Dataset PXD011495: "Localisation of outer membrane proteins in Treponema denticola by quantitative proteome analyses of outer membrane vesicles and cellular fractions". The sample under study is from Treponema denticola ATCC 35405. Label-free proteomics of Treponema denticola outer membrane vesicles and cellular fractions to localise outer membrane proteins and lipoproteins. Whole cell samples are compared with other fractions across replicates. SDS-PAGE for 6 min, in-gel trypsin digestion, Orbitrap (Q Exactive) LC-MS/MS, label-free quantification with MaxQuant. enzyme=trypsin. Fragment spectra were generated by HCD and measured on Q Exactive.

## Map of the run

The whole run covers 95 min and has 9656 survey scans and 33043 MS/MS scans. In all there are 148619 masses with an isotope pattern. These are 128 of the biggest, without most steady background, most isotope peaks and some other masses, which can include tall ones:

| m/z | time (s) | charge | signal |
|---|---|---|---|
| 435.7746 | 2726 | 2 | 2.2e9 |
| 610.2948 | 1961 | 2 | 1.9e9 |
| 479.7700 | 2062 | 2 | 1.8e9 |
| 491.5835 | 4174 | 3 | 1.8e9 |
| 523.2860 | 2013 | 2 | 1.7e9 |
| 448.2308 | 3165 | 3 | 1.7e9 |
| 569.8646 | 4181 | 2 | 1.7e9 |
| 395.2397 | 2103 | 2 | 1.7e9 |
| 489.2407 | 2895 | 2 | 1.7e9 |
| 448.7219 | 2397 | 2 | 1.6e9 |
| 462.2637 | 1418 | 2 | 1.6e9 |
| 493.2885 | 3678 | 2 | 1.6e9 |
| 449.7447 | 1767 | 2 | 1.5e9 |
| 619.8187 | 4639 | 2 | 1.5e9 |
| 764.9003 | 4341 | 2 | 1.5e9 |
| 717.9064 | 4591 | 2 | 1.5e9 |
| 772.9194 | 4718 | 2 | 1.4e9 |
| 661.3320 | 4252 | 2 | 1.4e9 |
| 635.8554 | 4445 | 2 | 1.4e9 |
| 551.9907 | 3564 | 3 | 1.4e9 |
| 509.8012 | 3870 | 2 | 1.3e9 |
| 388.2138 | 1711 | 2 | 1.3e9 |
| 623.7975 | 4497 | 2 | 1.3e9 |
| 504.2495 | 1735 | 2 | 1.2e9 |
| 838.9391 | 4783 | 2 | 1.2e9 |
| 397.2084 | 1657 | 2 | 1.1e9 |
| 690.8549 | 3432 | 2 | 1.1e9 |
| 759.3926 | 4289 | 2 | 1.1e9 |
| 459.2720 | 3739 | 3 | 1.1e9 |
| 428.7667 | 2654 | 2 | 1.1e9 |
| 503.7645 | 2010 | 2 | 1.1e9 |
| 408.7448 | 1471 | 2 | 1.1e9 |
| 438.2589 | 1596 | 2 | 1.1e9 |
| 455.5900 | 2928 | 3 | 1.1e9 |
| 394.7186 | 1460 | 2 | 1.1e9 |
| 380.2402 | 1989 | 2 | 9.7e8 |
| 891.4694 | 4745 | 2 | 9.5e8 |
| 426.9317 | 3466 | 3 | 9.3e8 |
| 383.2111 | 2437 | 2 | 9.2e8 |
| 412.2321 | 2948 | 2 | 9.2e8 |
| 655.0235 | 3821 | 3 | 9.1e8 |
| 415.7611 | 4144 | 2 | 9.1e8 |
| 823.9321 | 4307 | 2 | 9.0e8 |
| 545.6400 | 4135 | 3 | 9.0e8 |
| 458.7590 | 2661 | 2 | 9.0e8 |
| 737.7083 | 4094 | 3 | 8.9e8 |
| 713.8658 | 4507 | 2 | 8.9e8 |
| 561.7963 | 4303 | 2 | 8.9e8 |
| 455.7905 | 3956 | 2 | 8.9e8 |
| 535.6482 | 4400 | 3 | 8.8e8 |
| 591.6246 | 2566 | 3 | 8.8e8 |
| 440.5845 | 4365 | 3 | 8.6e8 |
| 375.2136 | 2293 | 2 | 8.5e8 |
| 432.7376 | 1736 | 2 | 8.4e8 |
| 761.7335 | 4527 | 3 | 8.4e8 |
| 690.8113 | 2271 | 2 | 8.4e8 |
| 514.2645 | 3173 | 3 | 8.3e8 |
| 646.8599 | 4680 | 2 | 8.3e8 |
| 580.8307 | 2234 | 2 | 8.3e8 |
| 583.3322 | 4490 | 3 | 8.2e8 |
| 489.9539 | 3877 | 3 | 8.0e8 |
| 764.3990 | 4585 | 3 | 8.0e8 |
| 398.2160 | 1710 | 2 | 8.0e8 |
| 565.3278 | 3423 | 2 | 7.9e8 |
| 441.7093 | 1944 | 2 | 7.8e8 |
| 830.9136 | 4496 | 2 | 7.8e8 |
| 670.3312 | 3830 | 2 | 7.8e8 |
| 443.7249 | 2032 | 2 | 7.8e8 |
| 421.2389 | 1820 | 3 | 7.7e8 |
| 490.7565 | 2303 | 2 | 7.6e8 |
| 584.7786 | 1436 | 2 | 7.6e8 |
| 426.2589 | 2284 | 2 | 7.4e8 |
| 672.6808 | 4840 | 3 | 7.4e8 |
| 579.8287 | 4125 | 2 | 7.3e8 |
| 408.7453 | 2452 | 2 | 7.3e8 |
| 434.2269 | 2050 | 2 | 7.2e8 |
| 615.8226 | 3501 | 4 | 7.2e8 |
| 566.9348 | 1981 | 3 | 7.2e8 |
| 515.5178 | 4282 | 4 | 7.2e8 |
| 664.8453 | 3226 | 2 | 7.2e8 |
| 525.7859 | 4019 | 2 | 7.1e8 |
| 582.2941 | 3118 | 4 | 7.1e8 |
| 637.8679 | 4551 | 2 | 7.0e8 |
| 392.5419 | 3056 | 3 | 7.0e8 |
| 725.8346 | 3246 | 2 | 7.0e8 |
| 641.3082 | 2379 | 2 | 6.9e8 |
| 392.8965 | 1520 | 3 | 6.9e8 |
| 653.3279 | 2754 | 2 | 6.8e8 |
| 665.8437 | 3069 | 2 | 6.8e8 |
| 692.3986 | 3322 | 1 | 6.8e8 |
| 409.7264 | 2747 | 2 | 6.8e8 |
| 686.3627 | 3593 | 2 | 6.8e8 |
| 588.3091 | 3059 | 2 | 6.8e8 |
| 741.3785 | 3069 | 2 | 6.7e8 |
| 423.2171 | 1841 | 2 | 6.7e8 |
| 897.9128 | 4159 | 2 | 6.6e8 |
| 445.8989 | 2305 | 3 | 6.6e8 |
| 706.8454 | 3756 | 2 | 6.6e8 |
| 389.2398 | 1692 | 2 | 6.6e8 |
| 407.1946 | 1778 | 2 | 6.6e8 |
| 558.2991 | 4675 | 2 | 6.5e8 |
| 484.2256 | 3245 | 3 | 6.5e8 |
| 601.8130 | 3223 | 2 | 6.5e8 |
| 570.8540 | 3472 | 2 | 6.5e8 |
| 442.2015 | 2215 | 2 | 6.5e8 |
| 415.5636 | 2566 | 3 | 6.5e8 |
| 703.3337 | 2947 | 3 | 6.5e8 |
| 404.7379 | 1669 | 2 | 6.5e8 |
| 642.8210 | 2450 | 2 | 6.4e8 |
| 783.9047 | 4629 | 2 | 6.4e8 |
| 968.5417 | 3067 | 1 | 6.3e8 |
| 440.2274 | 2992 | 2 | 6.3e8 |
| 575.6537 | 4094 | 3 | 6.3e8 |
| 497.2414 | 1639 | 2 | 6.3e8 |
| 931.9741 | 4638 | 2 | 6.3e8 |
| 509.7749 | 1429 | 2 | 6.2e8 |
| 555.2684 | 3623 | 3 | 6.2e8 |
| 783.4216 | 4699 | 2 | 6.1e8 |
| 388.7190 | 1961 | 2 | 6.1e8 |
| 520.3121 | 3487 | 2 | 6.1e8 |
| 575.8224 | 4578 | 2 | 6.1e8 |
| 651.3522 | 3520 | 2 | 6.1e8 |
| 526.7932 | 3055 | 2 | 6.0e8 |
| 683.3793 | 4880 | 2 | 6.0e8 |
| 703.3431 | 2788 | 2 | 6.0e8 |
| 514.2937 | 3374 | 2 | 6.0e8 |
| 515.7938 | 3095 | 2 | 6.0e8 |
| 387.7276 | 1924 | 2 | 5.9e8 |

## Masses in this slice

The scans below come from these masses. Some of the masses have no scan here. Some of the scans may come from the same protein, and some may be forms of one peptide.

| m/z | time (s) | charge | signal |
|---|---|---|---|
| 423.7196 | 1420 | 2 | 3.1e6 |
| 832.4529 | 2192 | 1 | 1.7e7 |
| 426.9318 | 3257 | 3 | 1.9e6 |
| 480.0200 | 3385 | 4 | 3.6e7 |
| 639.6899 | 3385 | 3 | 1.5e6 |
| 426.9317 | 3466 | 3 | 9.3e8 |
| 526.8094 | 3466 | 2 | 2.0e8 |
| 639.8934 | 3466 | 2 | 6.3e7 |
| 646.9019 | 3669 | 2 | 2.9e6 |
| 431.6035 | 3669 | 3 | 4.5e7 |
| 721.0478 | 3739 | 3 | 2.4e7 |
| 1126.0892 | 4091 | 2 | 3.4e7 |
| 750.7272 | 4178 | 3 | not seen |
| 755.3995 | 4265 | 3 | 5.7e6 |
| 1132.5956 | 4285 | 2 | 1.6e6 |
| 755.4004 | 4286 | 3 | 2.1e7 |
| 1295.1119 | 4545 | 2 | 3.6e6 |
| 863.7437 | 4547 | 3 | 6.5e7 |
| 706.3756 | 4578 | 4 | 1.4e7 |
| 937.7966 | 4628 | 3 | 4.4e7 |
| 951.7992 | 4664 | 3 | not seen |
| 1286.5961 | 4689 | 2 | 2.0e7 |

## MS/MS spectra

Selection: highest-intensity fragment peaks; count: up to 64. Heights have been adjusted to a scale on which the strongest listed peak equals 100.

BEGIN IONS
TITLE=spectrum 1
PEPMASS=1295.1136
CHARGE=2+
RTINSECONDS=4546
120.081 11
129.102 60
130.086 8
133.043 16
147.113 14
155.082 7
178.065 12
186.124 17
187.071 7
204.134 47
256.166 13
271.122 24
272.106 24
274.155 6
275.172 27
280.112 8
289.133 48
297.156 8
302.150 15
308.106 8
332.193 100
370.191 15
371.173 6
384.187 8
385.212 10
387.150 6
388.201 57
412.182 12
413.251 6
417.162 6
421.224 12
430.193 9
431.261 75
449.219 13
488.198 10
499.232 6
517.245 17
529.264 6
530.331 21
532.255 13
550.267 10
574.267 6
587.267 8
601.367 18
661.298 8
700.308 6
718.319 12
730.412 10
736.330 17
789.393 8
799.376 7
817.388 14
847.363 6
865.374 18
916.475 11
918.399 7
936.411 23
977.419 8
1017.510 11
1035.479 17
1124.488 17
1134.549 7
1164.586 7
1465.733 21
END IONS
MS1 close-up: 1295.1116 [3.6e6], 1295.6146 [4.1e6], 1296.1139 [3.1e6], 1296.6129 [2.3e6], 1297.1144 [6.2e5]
Marked peaks: 147.113: y1 +K; 204.134: y2 +G; 275.172: y3 +A; 332.193: y4 +G; 431.261: y5 +V; 530.331: y6 +V; 601.367: y7 +A; 730.412: y8 +E; 916.475: y10 +GE; 1164.586: y12 +FT; 1465.733: y15 +PGF; 289.133: b2 +C[+57.0215]K; 388.201: b3 +V; 517.245: b4 +E; 574.267: b5 +G; 661.298: b6 +S; 718.319: b7 +G; 817.388: b8 +V; 977.419: b9 +C[+57.0215]; 1124.488: b10 +F; 129.102: y1-H2O; 130.086: y1-NH3; 186.124: y2-H2O; 271.122: b2-H2O; 272.106: b2-NH3; 370.191: b3-H2O; 371.173: b3-NH3; 499.232: b4-H2O; 700.308: b7-H2O; 799.376: b8-H2O; 133.043: a1; 789.393: a8; 155.082: internal-PG; 187.071: internal-EG; 256.166: internal-VVG; 280.112: internal-C[+57.0215]F-CO; 302.150: internal-FPG; 308.106: internal-C[+57.0215]F; 387.150: internal-GEEA; 417.162: internal-TGEE; 449.219: internal-FPGF; 550.267: internal-PGFFT; 120.081: imm. F
Best hit: C[+57.0215]KVEGSGVC[+57.0215]FPGFFTGEEAVVGAGK 99%
Protein: Glycine reductase complex proprotein GrdE2 (grdE-2, Q73KU7)

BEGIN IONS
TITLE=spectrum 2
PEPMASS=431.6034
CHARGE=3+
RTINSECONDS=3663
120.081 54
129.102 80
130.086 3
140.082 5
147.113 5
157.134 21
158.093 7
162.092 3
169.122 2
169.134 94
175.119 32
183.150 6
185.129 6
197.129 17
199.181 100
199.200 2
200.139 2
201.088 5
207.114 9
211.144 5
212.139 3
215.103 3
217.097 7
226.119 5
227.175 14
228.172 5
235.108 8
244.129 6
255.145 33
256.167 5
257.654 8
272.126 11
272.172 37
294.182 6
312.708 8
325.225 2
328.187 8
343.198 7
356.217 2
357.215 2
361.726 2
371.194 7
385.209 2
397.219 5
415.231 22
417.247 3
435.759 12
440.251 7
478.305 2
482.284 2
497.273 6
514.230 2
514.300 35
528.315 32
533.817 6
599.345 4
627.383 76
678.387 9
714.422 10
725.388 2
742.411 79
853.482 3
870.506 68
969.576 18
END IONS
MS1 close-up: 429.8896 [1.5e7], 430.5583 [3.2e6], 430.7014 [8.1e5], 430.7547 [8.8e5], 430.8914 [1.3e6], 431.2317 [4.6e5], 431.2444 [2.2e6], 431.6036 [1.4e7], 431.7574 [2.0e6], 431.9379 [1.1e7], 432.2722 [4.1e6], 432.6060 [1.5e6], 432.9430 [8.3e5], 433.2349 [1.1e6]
Marked peaks: 175.119: y1 +R; 272.172: y2 +P; 415.231: y3 +E[+14.0157]; 528.315: y4 +L; 627.383: y5 +V; 742.411: y6 +D; 870.506: y7 +K; 435.759: y7^2+; 969.576: y8 +V; 533.817: y9^2+ +P; 356.217: y9^3+; 227.175: b2 +II; 158.093: y1-NH3; 255.145: y2-NH3; 397.219: y3-H2O; 725.388: y6-NH3; 853.482: y7-NH3; 199.181: a2; 169.134: internal-PV-CO; 183.150: internal-IP-CO; 197.129: internal-PV; 211.144: internal-IP; 215.103: internal-DV; 228.172: internal-VK; 244.129: internal-KD; 325.225: internal-PVK; 328.187: internal-DVL; 343.198: internal-VKD; 440.251: internal-PVKD
Best hit: IIPVKDVLE[+14.0157]PR 90%
Protein: Glycine reductase complex proprotein GrdE2 (grdE-2, Q73KU7)

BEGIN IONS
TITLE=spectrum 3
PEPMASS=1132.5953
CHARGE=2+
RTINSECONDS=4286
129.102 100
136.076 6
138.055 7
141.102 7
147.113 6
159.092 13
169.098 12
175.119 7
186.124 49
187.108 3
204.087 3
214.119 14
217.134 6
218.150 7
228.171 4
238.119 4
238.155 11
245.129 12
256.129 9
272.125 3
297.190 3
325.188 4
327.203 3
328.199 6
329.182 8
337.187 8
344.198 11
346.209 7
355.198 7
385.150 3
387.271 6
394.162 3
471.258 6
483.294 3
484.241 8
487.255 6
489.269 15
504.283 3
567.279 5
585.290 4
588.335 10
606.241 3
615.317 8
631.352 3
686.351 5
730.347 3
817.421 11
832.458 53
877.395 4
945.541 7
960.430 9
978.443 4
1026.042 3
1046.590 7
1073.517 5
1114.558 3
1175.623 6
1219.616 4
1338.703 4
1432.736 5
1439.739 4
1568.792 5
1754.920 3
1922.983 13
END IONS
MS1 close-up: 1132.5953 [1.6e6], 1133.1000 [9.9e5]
Marked peaks: 147.113: y1 +K; 218.150: y2 +A; 346.209: y3 +Q; 489.269: y4 +E[+14.0157]; 588.335: y5 +V; 832.458: y7 +PF; 945.541: y8 +L; 1046.590: y9 +T; 1175.623: y10 +E; 1338.703: y11 +Y; 1439.739: y12 +T; 1568.792: y13 +E; 1922.983: y17; 1026.042: y18^2+ +K; 214.119: b2 +NV; 1432.736: b13; 129.102: y1-H2O; 328.199: y3-H2O; 329.182: y3-NH3; 471.258: y4-H2O; 325.188: b3-NH3; 186.124: a2; 141.102: internal-PA-CO; 169.098: internal-PA; 187.108: internal-SV; 217.134: internal-PF-CO; 228.171: internal-VK; 238.119: internal-PAS-H2O; 245.129: internal-PF; 256.129: internal-PAS; 272.125: internal-E[+14.0157]Q; 297.190: internal-KPA; 344.198: internal-PFV; 355.198: internal-PASV; 394.162: internal-ETY; 484.241: internal-PASVE; 487.255: internal-PFVE[+14.0157]; 585.290: internal-PASVET; 615.317: internal-PFVE[+14.0157]Q; 686.351: internal-PFVE[+14.0157]QA; 136.076: imm. Y
Best hit: NVKPASVETYETLPFVE[+14.0157]QAK 90%
Protein: Glycine reductase complex proprotein GrdE2 (grdE-2, Q73KU7)

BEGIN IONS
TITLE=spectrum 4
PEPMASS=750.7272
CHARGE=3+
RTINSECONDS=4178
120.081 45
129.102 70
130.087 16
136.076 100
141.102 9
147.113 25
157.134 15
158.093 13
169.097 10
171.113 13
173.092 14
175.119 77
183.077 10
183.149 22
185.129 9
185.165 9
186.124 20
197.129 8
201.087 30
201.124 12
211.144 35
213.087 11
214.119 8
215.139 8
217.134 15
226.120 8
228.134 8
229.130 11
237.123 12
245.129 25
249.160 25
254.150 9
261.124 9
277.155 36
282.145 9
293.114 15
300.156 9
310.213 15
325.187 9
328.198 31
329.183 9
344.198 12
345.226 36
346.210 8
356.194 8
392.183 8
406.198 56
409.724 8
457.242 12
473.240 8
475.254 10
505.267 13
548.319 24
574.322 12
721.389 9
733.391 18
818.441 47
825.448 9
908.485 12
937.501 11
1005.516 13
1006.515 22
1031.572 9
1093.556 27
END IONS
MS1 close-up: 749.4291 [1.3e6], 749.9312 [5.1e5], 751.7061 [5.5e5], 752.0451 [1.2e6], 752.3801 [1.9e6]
Relative to scan 3, the neutral mass is about 14.02 Da lighter. The peaks in common include scan 3's b2, y1 and y3. Shifted by that mass: that scan's y4 to 475.254, y5 to 574.322, y7 to 818.441.
Marked peaks: 147.113: y1 +K; 346.210: y3 +QA; 475.254: y4 +E; 574.322: y5 +V; 721.389: y6 +F; 818.441: y7 +P; 409.724: y7^2+; 214.119: b2 +NV; 825.448: b8; 129.102: y1-H2O; 130.087: y1-NH3; 201.124: y2-NH3; 328.198: y3-H2O; 329.183: y3-NH3; 457.242: y4-H2O; 325.187: b3-NH3; 908.485: b9-H2O; 186.124: a2; 344.198: internal-PFV; 473.240: internal-PFVE; 120.081: imm. F; 136.076: imm. Y
Best hit: NVKPASVETYETLPFVEQAK 90%
Protein: Glycine reductase complex proprotein GrdE2 (grdE-2, Q73KU7)

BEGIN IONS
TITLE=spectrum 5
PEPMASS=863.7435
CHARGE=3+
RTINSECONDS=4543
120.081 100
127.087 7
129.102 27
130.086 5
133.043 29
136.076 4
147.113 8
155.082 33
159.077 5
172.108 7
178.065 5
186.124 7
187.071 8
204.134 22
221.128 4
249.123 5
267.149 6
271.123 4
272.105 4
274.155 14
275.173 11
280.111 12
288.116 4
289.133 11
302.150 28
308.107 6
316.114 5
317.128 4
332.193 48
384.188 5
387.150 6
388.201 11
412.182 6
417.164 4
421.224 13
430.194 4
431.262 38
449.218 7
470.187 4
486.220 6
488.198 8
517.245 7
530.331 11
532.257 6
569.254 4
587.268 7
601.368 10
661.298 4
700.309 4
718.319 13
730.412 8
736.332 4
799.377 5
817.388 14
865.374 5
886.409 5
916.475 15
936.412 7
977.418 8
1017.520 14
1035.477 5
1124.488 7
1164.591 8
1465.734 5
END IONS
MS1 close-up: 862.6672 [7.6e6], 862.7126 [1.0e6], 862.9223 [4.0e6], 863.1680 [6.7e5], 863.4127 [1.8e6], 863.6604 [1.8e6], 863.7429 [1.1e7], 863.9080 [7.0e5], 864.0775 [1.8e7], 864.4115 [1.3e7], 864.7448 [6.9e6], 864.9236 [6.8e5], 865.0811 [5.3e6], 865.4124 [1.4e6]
Same neutral mass as scan 1, in a different charge state and at about the same time. Shared peaks include that scan's y4, y5, y6, y7, y8, y10, y12 and y15.
Marked peaks: 147.113: y1 +K; 204.134: y2 +G; 275.173: y3 +A; 332.193: y4 +G; 431.262: y5 +V; 530.331: y6 +V; 601.368: y7 +A; 730.412: y8 +E; 916.475: y10 +GE; 1017.520: y11 +T; 1164.591: y12 +F; 1465.734: y15 +PGF; 289.133: b2 +C[+57.0215]K; 388.201: b3 +V; 517.245: b4 +E; 661.298: b6 +GS; 718.319: b7 +G; 817.388: b8 +V; 977.418: b9 +C[+57.0215]; 1124.488: b10 +F; 129.102: y1-H2O; 130.086: y1-NH3; 186.124: y2-H2O; 421.224: y9-H2O^2+; 271.123: b2-H2O; 272.105: b2-NH3; 700.309: b7-H2O; 799.377: b8-H2O; 133.043: a1; 127.087: internal-PG-CO; 155.082: internal-PG; 159.077: internal-TG; 187.071: internal-EG; 221.128: internal-FT-CO; 249.123: internal-FT; 280.111: internal-C[+57.0215]F-CO; 302.150: internal-FPG; 308.107: internal-C[+57.0215]F; 316.114: internal-GEE; 317.128: internal-GVC[+57.0215]; 387.150: internal-GEEA; 417.164: internal-TGEE; 449.218: internal-FPGF; 120.081: imm. F
Best hit: C[+57.0215]KVEGSGVC[+57.0215]FPGFFTGEEAVVGAGK 99%
Protein: Glycine reductase complex proprotein GrdE2 (grdE-2, Q73KU7)

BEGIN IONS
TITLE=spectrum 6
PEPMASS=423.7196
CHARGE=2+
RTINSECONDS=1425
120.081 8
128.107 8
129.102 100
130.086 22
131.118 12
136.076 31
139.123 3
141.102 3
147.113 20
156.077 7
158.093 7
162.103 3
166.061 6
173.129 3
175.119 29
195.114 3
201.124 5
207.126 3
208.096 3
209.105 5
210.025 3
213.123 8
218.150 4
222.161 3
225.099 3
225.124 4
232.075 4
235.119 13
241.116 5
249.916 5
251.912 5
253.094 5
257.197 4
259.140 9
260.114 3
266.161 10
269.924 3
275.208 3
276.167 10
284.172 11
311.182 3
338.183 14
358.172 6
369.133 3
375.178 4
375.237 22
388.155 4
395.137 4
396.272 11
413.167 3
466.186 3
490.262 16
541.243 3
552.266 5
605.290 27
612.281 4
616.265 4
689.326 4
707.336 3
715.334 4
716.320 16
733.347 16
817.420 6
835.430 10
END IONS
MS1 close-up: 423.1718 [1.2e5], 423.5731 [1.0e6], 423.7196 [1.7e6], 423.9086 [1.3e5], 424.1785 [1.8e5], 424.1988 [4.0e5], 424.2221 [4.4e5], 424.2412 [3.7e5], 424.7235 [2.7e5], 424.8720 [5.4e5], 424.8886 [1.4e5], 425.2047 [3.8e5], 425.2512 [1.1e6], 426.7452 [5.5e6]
Marked peaks: 175.119: y1 +R; 276.167: y2 +T; 375.237: y3 +V; 490.262: y4 +D; 605.290: y5 +D; 733.347: y6 +Q; 158.093: y1-NH3; 259.140: y2-NH3; 715.334: y6-H2O; 716.320: y6-NH3; 358.172: y6-H2O^2+; 225.124: b2-NH3
Best hit: IQDDVTR 99%
Protein: Glycine reductase complex proprotein GrdE2 (grdE-2, Q73KU7)

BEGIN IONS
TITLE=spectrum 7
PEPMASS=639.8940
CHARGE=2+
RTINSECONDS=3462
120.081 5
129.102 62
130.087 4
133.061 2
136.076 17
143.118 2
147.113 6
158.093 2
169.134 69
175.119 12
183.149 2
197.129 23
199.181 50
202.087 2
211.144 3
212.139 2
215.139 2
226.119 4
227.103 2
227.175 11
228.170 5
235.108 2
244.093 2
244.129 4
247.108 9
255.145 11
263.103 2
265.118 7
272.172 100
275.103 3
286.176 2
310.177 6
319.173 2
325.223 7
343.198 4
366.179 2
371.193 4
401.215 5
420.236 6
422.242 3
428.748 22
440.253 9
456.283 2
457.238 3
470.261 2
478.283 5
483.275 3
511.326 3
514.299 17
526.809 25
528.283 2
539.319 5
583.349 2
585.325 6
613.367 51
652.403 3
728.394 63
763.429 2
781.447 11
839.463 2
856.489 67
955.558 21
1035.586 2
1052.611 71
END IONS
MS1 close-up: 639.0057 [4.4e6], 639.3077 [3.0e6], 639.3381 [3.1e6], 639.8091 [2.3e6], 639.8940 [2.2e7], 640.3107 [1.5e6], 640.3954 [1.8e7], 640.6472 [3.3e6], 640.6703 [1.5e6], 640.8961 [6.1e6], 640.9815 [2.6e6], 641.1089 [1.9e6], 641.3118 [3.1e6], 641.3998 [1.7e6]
Against scan 2, this peptide measures about 14.01 Da lighter. The peaks in common include scan 2's b2, y1 and y2. Shifted by that mass: that scan's y3 to 401.215, y4 to 514.299, y5 to 613.367, y6 to 728.394, y7 to 856.489.
Marked peaks: 175.119: y1 +R; 272.172: y2 +P; 401.215: y3 +E; 514.299: y4 +L; 613.367: y5 +V; 728.394: y6 +D; 856.489: y7 +K; 428.748: y7^2+; 955.558: y8 +V; 478.283: y8^2+; 1052.611: y9 +P; 526.809: y9^2+; 583.349: y10^2+ +I; 227.175: b2 +II; 158.093: y1-NH3; 255.145: y2-NH3; 839.463: y7-NH3; 420.236: y7-NH3^2+; 1035.586: y9-NH3; 199.181: a2; 169.134: internal-PV-CO; 183.149: internal-IP-CO; 197.129: internal-PV; 211.144: internal-IP; 227.103: internal-EP; 228.170: internal-VK; 244.129: internal-KD; 325.223: internal-PVK; 343.198: internal-VKD; 440.253: internal-PVKD; 456.283: internal-KDVL; 539.319: internal-PVKDV; 652.403: internal-PVKDVL
Best hit: IIPVKDVLEPR 99%
Protein: Glycine reductase complex proprotein GrdE2 (grdE-2, Q73KU7)

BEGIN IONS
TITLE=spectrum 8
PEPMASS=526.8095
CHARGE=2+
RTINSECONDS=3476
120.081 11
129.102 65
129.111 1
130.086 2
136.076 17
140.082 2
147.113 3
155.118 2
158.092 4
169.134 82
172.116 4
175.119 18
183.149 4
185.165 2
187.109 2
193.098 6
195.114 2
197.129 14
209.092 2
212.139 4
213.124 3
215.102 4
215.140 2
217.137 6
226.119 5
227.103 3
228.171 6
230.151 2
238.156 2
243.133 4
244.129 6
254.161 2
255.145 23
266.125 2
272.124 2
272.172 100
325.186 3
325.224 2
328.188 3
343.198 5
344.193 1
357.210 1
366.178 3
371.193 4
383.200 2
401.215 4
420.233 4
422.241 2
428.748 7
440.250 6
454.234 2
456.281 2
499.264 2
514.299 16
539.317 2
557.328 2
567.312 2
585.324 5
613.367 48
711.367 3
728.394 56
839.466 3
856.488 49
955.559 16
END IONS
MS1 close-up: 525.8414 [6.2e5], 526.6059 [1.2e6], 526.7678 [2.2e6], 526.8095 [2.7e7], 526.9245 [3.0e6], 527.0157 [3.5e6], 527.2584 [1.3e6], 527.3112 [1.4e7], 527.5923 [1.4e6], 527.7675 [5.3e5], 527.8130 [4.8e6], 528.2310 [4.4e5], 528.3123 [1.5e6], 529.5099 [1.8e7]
Compared with scan 7, the neutral mass is about 226.17 Da lighter. The two peak together, so the shorter may have broken off the longer in the ion source. Recurring here: that scan's y2, y3, y4, y5, y6, y7, y7^2+ and y8.
Marked peaks: 175.119: y1 +R; 272.172: y2 +P; 401.215: y3 +E; 514.299: y4 +L; 613.367: y5 +V; 728.394: y6 +D; 856.488: y7 +K; 428.748: y7^2+; 955.559: y8 +V; 197.129: b2 +PV; 325.224: b3 +K; 440.250: b4 +D; 539.317: b5 +V; 158.092: y1-NH3; 254.161: y2-H2O; 255.145: y2-NH3; 383.200: y3-H2O; 711.367: y6-NH3; 839.466: y7-NH3; 420.233: y7-NH3^2+; 422.241: b4-H2O; 169.134: a2; 187.109: internal-DV-CO; 209.092: internal-EP-H2O; 215.102: internal-DV; 215.140: internal-LE-CO; 227.103: internal-EP; 228.171: internal-VK; 243.133: internal-LE; 244.129: internal-KD; 328.188: internal-DVL; 343.198: internal-VKD; 456.281: internal-KDVL
Best hit: PVKDVLEPR 99%
Protein: Glycine reductase complex proprotein GrdE2 (grdE-2, Q73KU7)

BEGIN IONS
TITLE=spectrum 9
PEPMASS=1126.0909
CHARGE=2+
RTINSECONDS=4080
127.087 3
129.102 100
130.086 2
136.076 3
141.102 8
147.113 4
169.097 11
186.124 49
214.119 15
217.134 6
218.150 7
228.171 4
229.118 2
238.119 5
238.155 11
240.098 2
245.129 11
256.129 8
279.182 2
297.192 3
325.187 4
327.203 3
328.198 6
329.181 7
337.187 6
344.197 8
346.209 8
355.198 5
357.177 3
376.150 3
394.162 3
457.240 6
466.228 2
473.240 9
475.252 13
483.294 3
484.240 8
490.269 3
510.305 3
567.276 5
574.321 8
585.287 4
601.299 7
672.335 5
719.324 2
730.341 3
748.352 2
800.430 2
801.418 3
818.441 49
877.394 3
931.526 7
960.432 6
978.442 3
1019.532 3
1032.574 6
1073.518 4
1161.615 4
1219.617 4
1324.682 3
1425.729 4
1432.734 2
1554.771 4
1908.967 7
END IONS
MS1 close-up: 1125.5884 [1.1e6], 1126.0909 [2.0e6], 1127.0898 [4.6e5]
Marked peaks: 147.113: y1 +K; 218.150: y2 +A; 346.209: y3 +Q; 475.252: y4 +E; 574.321: y5 +V; 818.441: y7 +PF; 931.526: y8 +L; 1032.574: y9 +T; 1161.615: y10 +E; 1324.682: y11 +Y; 1425.729: y12 +T; 1554.771: y13 +E; 1908.967: y17; 214.119: b2 +NV; 510.305: b5 +KPA; 1432.734: b13; 129.102: y1-H2O; 130.086: y1-NH3; 328.198: y3-H2O; 329.181: y3-NH3; 457.240: y4-H2O; 800.430: y7-H2O; 801.418: y7-NH3; 325.187: b3-NH3; 186.124: a2; 141.102: internal-PA-CO; 169.097: internal-PA; 217.134: internal-PF-CO; 228.171: internal-VK; 229.118: internal-VE; 238.119: internal-PAS-H2O; 245.129: internal-PF; 256.129: internal-PAS; 297.192: internal-KPA; 344.197: internal-PFV; 355.198: internal-PASV; 357.177: internal-VEQ; 376.150: internal-ETY-H2O; 394.162: internal-ETY; 473.240: internal-PFVE; 484.240: internal-PASVE; 585.287: internal-PASVET; 601.299: internal-PFVEQ; 672.335: internal-PFVEQA; 136.076: imm. Y
Best hit: NVKPASVETYETLPFVEQAK with an M+1 precursor 99%
Protein: Glycine reductase complex proprotein GrdE2 (grdE-2, Q73KU7)

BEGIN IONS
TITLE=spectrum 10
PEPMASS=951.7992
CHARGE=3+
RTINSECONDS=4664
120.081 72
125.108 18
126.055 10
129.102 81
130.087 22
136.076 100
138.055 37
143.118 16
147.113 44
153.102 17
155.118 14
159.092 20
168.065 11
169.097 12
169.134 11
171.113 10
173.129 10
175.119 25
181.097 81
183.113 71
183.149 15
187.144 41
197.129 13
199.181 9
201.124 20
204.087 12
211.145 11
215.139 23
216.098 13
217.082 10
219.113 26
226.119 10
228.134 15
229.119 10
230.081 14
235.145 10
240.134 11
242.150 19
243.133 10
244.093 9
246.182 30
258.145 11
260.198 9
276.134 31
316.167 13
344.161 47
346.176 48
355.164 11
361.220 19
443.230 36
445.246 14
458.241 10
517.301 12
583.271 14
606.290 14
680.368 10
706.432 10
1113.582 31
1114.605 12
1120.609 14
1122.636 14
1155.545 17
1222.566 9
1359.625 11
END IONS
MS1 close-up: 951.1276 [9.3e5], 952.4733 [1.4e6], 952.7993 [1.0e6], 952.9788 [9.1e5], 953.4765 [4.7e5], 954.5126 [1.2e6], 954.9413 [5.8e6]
Marked peaks: 147.113: y1 +K; 246.182: y2 +V; 517.301: y5 +GVD; 680.368: y6 +Y; 1222.566: y10; 1359.625: y11 +H; 183.113: b2 +[+26.0157]-VG; 346.176: b3 +Y; 445.246: b4 +V; 129.102: y1-H2O; 130.087: y1-NH3; 155.118: a2; 136.076: imm. Y
Best hit: [+26.0157]-VGYVYM[+15.9949]LQSQGLLHDTYYYGVDVK 40%
Protein: Glycine reductase complex proprotein GrdE2 (grdE-2, Q73KU7), if the peptide is right

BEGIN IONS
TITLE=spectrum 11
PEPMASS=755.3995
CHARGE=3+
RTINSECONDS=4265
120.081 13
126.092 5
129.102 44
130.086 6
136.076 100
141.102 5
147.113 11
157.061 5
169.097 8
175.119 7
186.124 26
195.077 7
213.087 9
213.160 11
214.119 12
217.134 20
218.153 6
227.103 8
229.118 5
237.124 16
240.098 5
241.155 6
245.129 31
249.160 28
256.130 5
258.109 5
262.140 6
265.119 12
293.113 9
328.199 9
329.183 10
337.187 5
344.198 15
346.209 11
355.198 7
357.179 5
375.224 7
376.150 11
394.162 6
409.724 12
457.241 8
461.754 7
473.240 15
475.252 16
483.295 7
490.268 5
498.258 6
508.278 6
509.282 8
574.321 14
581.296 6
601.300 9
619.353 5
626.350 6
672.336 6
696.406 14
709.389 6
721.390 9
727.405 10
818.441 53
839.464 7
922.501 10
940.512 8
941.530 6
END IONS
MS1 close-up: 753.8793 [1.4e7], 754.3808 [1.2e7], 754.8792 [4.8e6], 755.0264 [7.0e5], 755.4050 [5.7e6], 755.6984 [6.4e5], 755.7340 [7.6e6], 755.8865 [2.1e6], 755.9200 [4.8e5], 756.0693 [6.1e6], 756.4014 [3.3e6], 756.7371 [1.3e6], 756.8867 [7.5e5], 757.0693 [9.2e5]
Same neutral mass as scan 3, in a different charge state and at about the same time. A modification may sit on another residue here, which would move the fragments between the two sites. Recurring here: that scan's b2, y1, y2 and y3.
Marked peaks: 147.113: y1 +K; 218.153: y2 +A; 346.209: y3 +Q; 475.252: y4 +E; 574.321: y5 +V; 721.390: y6 +F; 818.441: y7 +P; 409.724: y7^2+; 214.119: b2 +NV; 696.406: b7; 839.464: b8 +E[+14.0157]; 940.512: b9 +T; 129.102: y1-H2O; 130.086: y1-NH3; 328.199: y3-H2O; 329.183: y3-NH3; 457.241: y4-H2O; 508.278: y9-NH3^2+; 922.501: b9-H2O; 461.754: b9-H2O^2+; 186.124: a2; 141.102: internal-PA-CO; 169.097: internal-PA; 217.134: internal-PF-CO; 229.118: internal-VE; 237.124: internal-TY-CO; 240.098: internal-EQ-H2O; 245.129: internal-PF; 256.130: internal-PAS; 258.109: internal-EQ; 265.119: internal-TY; 293.113: internal-YE; 344.198: internal-PFV; 355.198: internal-PASV; 357.179: internal-VEQ; 376.150: internal-TYE-H2O; 394.162: internal-TYE; 473.240: internal-PFVE; 498.258: internal-PASVE[+14.0157]; 601.300: internal-PFVEQ; 672.336: internal-PFVEQA; 120.081: imm. F; 136.076: imm. Y
Best hit: NVKPASVE[+14.0157]TYETLPFVEQAK 90%
Protein: Glycine reductase complex proprotein GrdE2 (grdE-2, Q73KU7)

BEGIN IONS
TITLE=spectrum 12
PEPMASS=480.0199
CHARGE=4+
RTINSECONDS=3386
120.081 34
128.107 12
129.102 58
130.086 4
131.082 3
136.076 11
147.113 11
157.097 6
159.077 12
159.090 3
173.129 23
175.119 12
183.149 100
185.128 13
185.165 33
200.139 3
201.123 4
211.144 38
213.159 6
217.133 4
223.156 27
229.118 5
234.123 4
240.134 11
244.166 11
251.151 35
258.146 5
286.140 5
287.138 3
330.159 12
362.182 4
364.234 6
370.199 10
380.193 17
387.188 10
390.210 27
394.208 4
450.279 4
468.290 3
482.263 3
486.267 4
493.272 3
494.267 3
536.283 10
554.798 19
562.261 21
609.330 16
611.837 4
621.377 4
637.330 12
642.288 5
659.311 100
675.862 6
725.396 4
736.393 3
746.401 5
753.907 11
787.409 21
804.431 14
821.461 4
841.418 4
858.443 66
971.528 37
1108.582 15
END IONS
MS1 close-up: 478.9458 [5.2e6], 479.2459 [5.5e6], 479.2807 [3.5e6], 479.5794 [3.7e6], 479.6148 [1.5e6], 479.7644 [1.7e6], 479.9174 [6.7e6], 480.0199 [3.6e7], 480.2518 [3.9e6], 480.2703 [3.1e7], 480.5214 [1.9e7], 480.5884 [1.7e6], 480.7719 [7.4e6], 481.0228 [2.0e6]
Marked peaks: 175.119: y1 +R; 390.210: y3 +NT; 562.261: y5 +GD; 659.311: y6 +P; 330.159: y6^2+; 787.409: y7 +K; 394.208: y7^2+; 858.443: y8 +A; 971.528: y9 +I; 486.267: y9^2+; 1108.582: y10 +H; 554.798: y10^2+; 370.199: y10^3+; 675.862: y12^2+ +EL; 725.396: y13^2+ +V; 753.907: y14^2+ +G; 804.431: y15^2+ +T; 211.144: b2 +PL; 821.461: b16^2+; 642.288: y6-NH3; 841.418: y8-NH3; 183.149: a2; 129.102: internal-GV-CO; 131.082: internal-TG-CO; 157.097: internal-GV; 159.077: internal-TG; 173.129: internal-VT-CO; 185.128: internal-IA; 185.165: internal-LV-CO; 200.139: internal-AK; 201.123: internal-VT; 213.159: internal-LV; 223.156: internal-LH-CO; 229.118: internal-VE; 240.134: internal-VTG-H2O; 251.151: internal-LH; 258.146: internal-VTG; 286.140: internal-GVE; 362.182: internal-ELH-H2O; 364.234: internal-LHI; 380.193: internal-ELH; 387.188: internal-TGVE
Best hit: PLVTGVELHIAKPGDNTR 99%
Protein: Glycine reductase complex proprotein GrdE2 (grdE-2, Q73KU7)

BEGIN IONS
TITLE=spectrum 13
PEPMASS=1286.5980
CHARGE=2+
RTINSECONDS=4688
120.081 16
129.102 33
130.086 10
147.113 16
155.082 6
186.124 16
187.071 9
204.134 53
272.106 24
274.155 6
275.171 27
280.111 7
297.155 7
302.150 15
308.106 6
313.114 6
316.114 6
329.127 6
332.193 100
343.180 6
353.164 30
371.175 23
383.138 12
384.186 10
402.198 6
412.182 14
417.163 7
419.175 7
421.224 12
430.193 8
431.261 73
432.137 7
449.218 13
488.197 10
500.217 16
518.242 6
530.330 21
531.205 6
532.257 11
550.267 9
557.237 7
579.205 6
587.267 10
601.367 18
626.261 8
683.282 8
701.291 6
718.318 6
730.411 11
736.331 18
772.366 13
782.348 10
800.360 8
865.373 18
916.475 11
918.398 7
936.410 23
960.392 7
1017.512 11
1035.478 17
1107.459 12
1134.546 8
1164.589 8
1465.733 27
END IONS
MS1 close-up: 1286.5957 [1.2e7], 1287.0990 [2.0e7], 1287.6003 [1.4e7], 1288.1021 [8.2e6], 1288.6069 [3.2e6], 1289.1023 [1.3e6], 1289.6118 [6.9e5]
Relative to scan 5, this peptide measures about 17.03 Da lighter. Shared peaks include that scan's y5, y6, y7, y8, y10, y11, y12 and y15. Moved by the same mass: that scan's b2 to 272.106, b3 to 371.175, b4 to 500.217, b7 to 701.291, b8 to 800.360.
Marked peaks: 147.113: y1 +K; 204.134: y2 +G; 275.171: y3 +A; 332.193: y4 +G; 431.261: y5 +V; 530.330: y6 +V; 601.367: y7 +A; 730.411: y8 +E; 916.475: y10 +GE; 1017.512: y11 +T; 1164.589: y12 +F; 1465.733: y15 +PGF; 272.106: b2 +C[+39.9949]K; 371.175: b3 +V; 500.217: b4 +E; 557.237: b5 +G; 701.291: b7 +SG; 800.360: b8 +V; 960.392: b9 +C[+57.0215]; 1107.459: b10 +F; 129.102: y1-H2O; 130.086: y1-NH3; 186.124: y2-H2O; 353.164: b3-H2O; 626.261: b6-H2O; 683.282: b7-H2O; 782.348: b8-H2O; 343.180: a3; 772.366: a8; 155.082: internal-PG; 187.071: internal-EG; 280.111: internal-C[+57.0215]F-CO; 302.150: internal-FPG; 308.106: internal-C[+57.0215]F; 316.114: internal-GEE; 417.163: internal-TGEE; 449.218: internal-FPGF; 550.267: internal-PGFFT; 120.081: imm. F
Best hit: C[+39.9949]KVEGSGVC[+57.0215]FPGFFTGEEAVVGAGK 75%
Protein: Glycine reductase complex proprotein GrdE2 (grdE-2, Q73KU7), if the peptide is right

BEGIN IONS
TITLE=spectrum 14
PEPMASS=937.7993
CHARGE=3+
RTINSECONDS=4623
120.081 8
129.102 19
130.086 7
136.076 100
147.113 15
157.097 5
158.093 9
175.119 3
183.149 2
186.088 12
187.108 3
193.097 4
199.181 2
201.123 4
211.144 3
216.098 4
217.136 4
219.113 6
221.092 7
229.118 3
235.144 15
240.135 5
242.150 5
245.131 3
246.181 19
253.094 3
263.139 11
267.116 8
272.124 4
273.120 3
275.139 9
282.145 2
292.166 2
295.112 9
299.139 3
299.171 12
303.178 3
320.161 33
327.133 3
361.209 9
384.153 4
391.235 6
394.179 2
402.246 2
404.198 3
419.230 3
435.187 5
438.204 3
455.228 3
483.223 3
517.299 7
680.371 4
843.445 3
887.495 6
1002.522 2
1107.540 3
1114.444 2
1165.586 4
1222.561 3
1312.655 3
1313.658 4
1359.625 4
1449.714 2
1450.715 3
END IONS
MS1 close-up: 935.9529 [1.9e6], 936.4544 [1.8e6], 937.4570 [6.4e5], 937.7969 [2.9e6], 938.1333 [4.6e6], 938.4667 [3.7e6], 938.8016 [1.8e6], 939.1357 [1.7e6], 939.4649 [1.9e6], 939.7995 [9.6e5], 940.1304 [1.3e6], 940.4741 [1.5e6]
Marked peaks: 147.113: y1 +K; 246.181: y2 +V; 361.209: y3 +D; 517.299: y5 +GV; 1107.540: y9; 1222.561: y10 +D; 1359.625: y11 +H; 157.097: b2 +VG; 320.161: b3 +Y; 419.230: b4 +V; 130.086: y1-NH3; 129.102: a2; 292.166: a3; 391.235: a4; 158.093: internal-QG-CO; 186.088: internal-QG; 193.097: internal-GY-CO; 216.098: internal-QS; 217.136: internal-ML-CO; 221.092: internal-GY; 235.144: internal-YV-CO; 242.150: internal-LQ; 245.131: internal-ML; 253.094: internal-HD; 263.139: internal-YV; 267.116: internal-YM-CO; 272.124: internal-GVD; 273.120: internal-SQG; 295.112: internal-YM; 299.139: internal-YY-CO; 299.171: internal-QGL; 327.133: internal-YY; 384.153: internal-YYG; 394.179: internal-VYM; 435.187: internal-YGVD; 483.223: internal-GYVY; 136.076: imm. Y
Best hit: VGYVYMLQSQGLLHDTYYYGVDVK 90%
Protein: Glycine reductase complex proprotein GrdE2 (grdE-2, Q73KU7)

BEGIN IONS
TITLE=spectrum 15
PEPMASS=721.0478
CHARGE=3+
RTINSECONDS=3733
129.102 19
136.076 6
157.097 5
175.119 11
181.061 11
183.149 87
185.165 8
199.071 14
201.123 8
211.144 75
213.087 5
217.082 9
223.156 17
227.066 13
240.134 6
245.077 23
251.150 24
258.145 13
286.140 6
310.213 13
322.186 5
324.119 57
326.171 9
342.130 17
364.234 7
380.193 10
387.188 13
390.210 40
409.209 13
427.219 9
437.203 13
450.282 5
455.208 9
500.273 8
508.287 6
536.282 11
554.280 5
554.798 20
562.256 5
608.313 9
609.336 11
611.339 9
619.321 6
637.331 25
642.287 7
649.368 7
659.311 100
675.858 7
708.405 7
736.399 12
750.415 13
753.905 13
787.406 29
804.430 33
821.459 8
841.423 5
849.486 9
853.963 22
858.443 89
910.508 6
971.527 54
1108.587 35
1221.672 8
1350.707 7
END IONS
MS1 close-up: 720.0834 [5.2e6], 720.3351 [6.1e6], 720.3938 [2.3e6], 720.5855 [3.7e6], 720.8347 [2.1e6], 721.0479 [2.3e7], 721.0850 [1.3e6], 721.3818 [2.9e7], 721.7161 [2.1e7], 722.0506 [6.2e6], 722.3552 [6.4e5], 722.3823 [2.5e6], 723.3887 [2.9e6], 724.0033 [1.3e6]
Against scan 12, this peptide measures about 244.07 Da heavier. The peaks in common include scan 12's y7, y8, y9, y10, y10^2+, y12^2+, y14^2+ and y15^2+.
Marked peaks: 175.119: y1 +R; 390.210: y3 +NT; 562.256: y5 +GD; 659.311: y6 +P; 787.406: y7 +K; 858.443: y8 +A; 971.527: y9 +I; 1108.587: y10 +H; 554.798: y10^2+; 1221.672: y11 +L; 611.339: y11^2+; 1350.707: y12 +E; 675.858: y12^2+; 753.905: y14^2+ +GV; 804.430: y15^2+ +T; 853.963: y16^2+ +V; 910.508: y17^2+ +L; 245.077: b2 +ED; 342.130: b3 +P; 554.280: b5 +LV; 642.287: y6-NH3; 841.423: y8-NH3; 227.066: b2-H2O; 324.119: b3-H2O; 437.203: b4-H2O; 217.082: a2; 129.102: internal-GV-CO; 157.097: internal-GV; 183.149: internal-PL-CO; 201.123: internal-VT; 211.144: internal-PL; 213.087: internal-DP; 223.156: internal-LH-CO; 240.134: internal-VTG-H2O; 251.150: internal-LH; 258.145: internal-VTG; 286.140: internal-GVE; 310.213: internal-PLV; 322.186: internal-HIA; 326.171: internal-DPL; 364.234: internal-LHI; 380.193: internal-ELH; 387.188: internal-TGVE; 450.282: internal-HIAK
Best hit: EDPLVTGVELHIAKPGDNTR 99%
Protein: Glycine reductase complex proprotein GrdE2 (grdE-2, Q73KU7)

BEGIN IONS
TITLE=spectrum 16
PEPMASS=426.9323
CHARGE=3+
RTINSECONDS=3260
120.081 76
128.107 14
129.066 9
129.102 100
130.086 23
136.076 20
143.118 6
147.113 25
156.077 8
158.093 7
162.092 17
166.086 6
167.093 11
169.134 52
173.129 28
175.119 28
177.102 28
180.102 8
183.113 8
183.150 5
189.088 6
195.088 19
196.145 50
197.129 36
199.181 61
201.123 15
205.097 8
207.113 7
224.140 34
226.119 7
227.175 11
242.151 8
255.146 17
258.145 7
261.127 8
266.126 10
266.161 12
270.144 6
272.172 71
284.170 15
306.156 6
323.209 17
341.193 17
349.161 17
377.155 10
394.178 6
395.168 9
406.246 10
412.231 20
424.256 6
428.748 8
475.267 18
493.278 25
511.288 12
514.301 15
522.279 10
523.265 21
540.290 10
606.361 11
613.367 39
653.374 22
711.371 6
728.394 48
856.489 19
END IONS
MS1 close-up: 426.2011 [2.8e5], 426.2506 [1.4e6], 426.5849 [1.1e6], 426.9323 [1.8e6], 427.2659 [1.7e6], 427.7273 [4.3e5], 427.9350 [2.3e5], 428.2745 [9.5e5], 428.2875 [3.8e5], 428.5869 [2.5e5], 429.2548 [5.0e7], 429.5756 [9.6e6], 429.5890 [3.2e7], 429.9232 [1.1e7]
The same neutral mass as scan 7, in a different charge state, but 3 min earlier. Shared peaks include that scan's b2, y1, y2, y4, y5, y6, y7 and y7^2+.
Marked peaks: 175.119: y1 +R; 272.172: y2 +P; 514.301: y4 +LE; 613.367: y5 +V; 728.394: y6 +D; 856.489: y7 +K; 428.748: y7^2+; 227.175: b2 +II; 158.093: y1-NH3; 255.146: y2-NH3; 711.371: y6-NH3; 199.181: a2
Best hit: IIPVKDVLEPR 99%
Protein: Glycine reductase complex proprotein GrdE2 (grdE-2, Q73KU7)

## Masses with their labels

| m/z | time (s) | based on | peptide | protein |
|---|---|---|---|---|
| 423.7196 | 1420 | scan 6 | IQDDVTR | grdE-2 |
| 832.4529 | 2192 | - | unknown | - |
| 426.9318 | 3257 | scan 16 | IIPVKDVLEPR | grdE-2 |
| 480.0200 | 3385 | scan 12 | PLVTGVELHIAKPGDNTR | grdE-2 |
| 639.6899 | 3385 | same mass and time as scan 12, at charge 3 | PLVTGVELHIAKPGDNTR | grdE-2 |
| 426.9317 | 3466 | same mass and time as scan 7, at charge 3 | IIPVKDVLEPR | grdE-2 |
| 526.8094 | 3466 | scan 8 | PVKDVLEPR | grdE-2 |
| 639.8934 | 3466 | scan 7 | IIPVKDVLEPR | grdE-2 |
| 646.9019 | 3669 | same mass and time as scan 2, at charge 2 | IIPVKDVLE[+14.0157]PR | grdE-2 |
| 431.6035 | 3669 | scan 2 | IIPVKDVLE[+14.0157]PR | grdE-2 |
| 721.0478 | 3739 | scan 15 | EDPLVTGVELHIAKPGDNTR | grdE-2 |
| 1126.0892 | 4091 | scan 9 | NVKPASVETYETLPFVEQAK with an M+1 precursor | grdE-2 |
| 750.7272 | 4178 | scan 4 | NVKPASVETYETLPFVEQAK | grdE-2 |
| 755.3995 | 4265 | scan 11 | NVKPASVE[+14.0157]TYETLPFVEQAK | grdE-2 |
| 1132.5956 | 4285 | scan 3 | NVKPASVETYETLPFVE[+14.0157]QAK | grdE-2 |
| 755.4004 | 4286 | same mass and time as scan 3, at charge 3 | NVKPASVETYETLPFVE[+14.0157]QAK | grdE-2 |
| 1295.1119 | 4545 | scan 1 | C[+57.0215]KVEGSGVC[+57.0215]FPGFFTGEEAVVGAGK | grdE-2 |
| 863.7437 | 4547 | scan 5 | C[+57.0215]KVEGSGVC[+57.0215]FPGFFTGEEAVVGAGK | grdE-2 |
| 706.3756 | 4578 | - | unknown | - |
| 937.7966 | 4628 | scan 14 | VGYVYMLQSQGLLHDTYYYGVDVK | grdE-2 |
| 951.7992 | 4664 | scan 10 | [+26.0157]-VGYVYM[+15.9949]LQSQGLLHDTYYYGVDVK (only a guess) | grdE-2, if the peptide is right |
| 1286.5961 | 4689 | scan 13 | C[+39.9949]KVEGSGVC[+57.0215]FPGFFTGEEAVVGAGK (uncertain) | grdE-2, if the peptide is right |

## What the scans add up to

- Scans 1, 2, 3, 4, 5, 6, 7, 8, 9, 11, 12, 14, 15 and 16: 8 peptides of Glycine reductase complex proprotein GrdE2 (grdE-2, Q73KU7). These scans cover residues 39-94, 141-147, 171-190 and 198-221 of its 429 residues. Scans 10 and 13 may belong here too.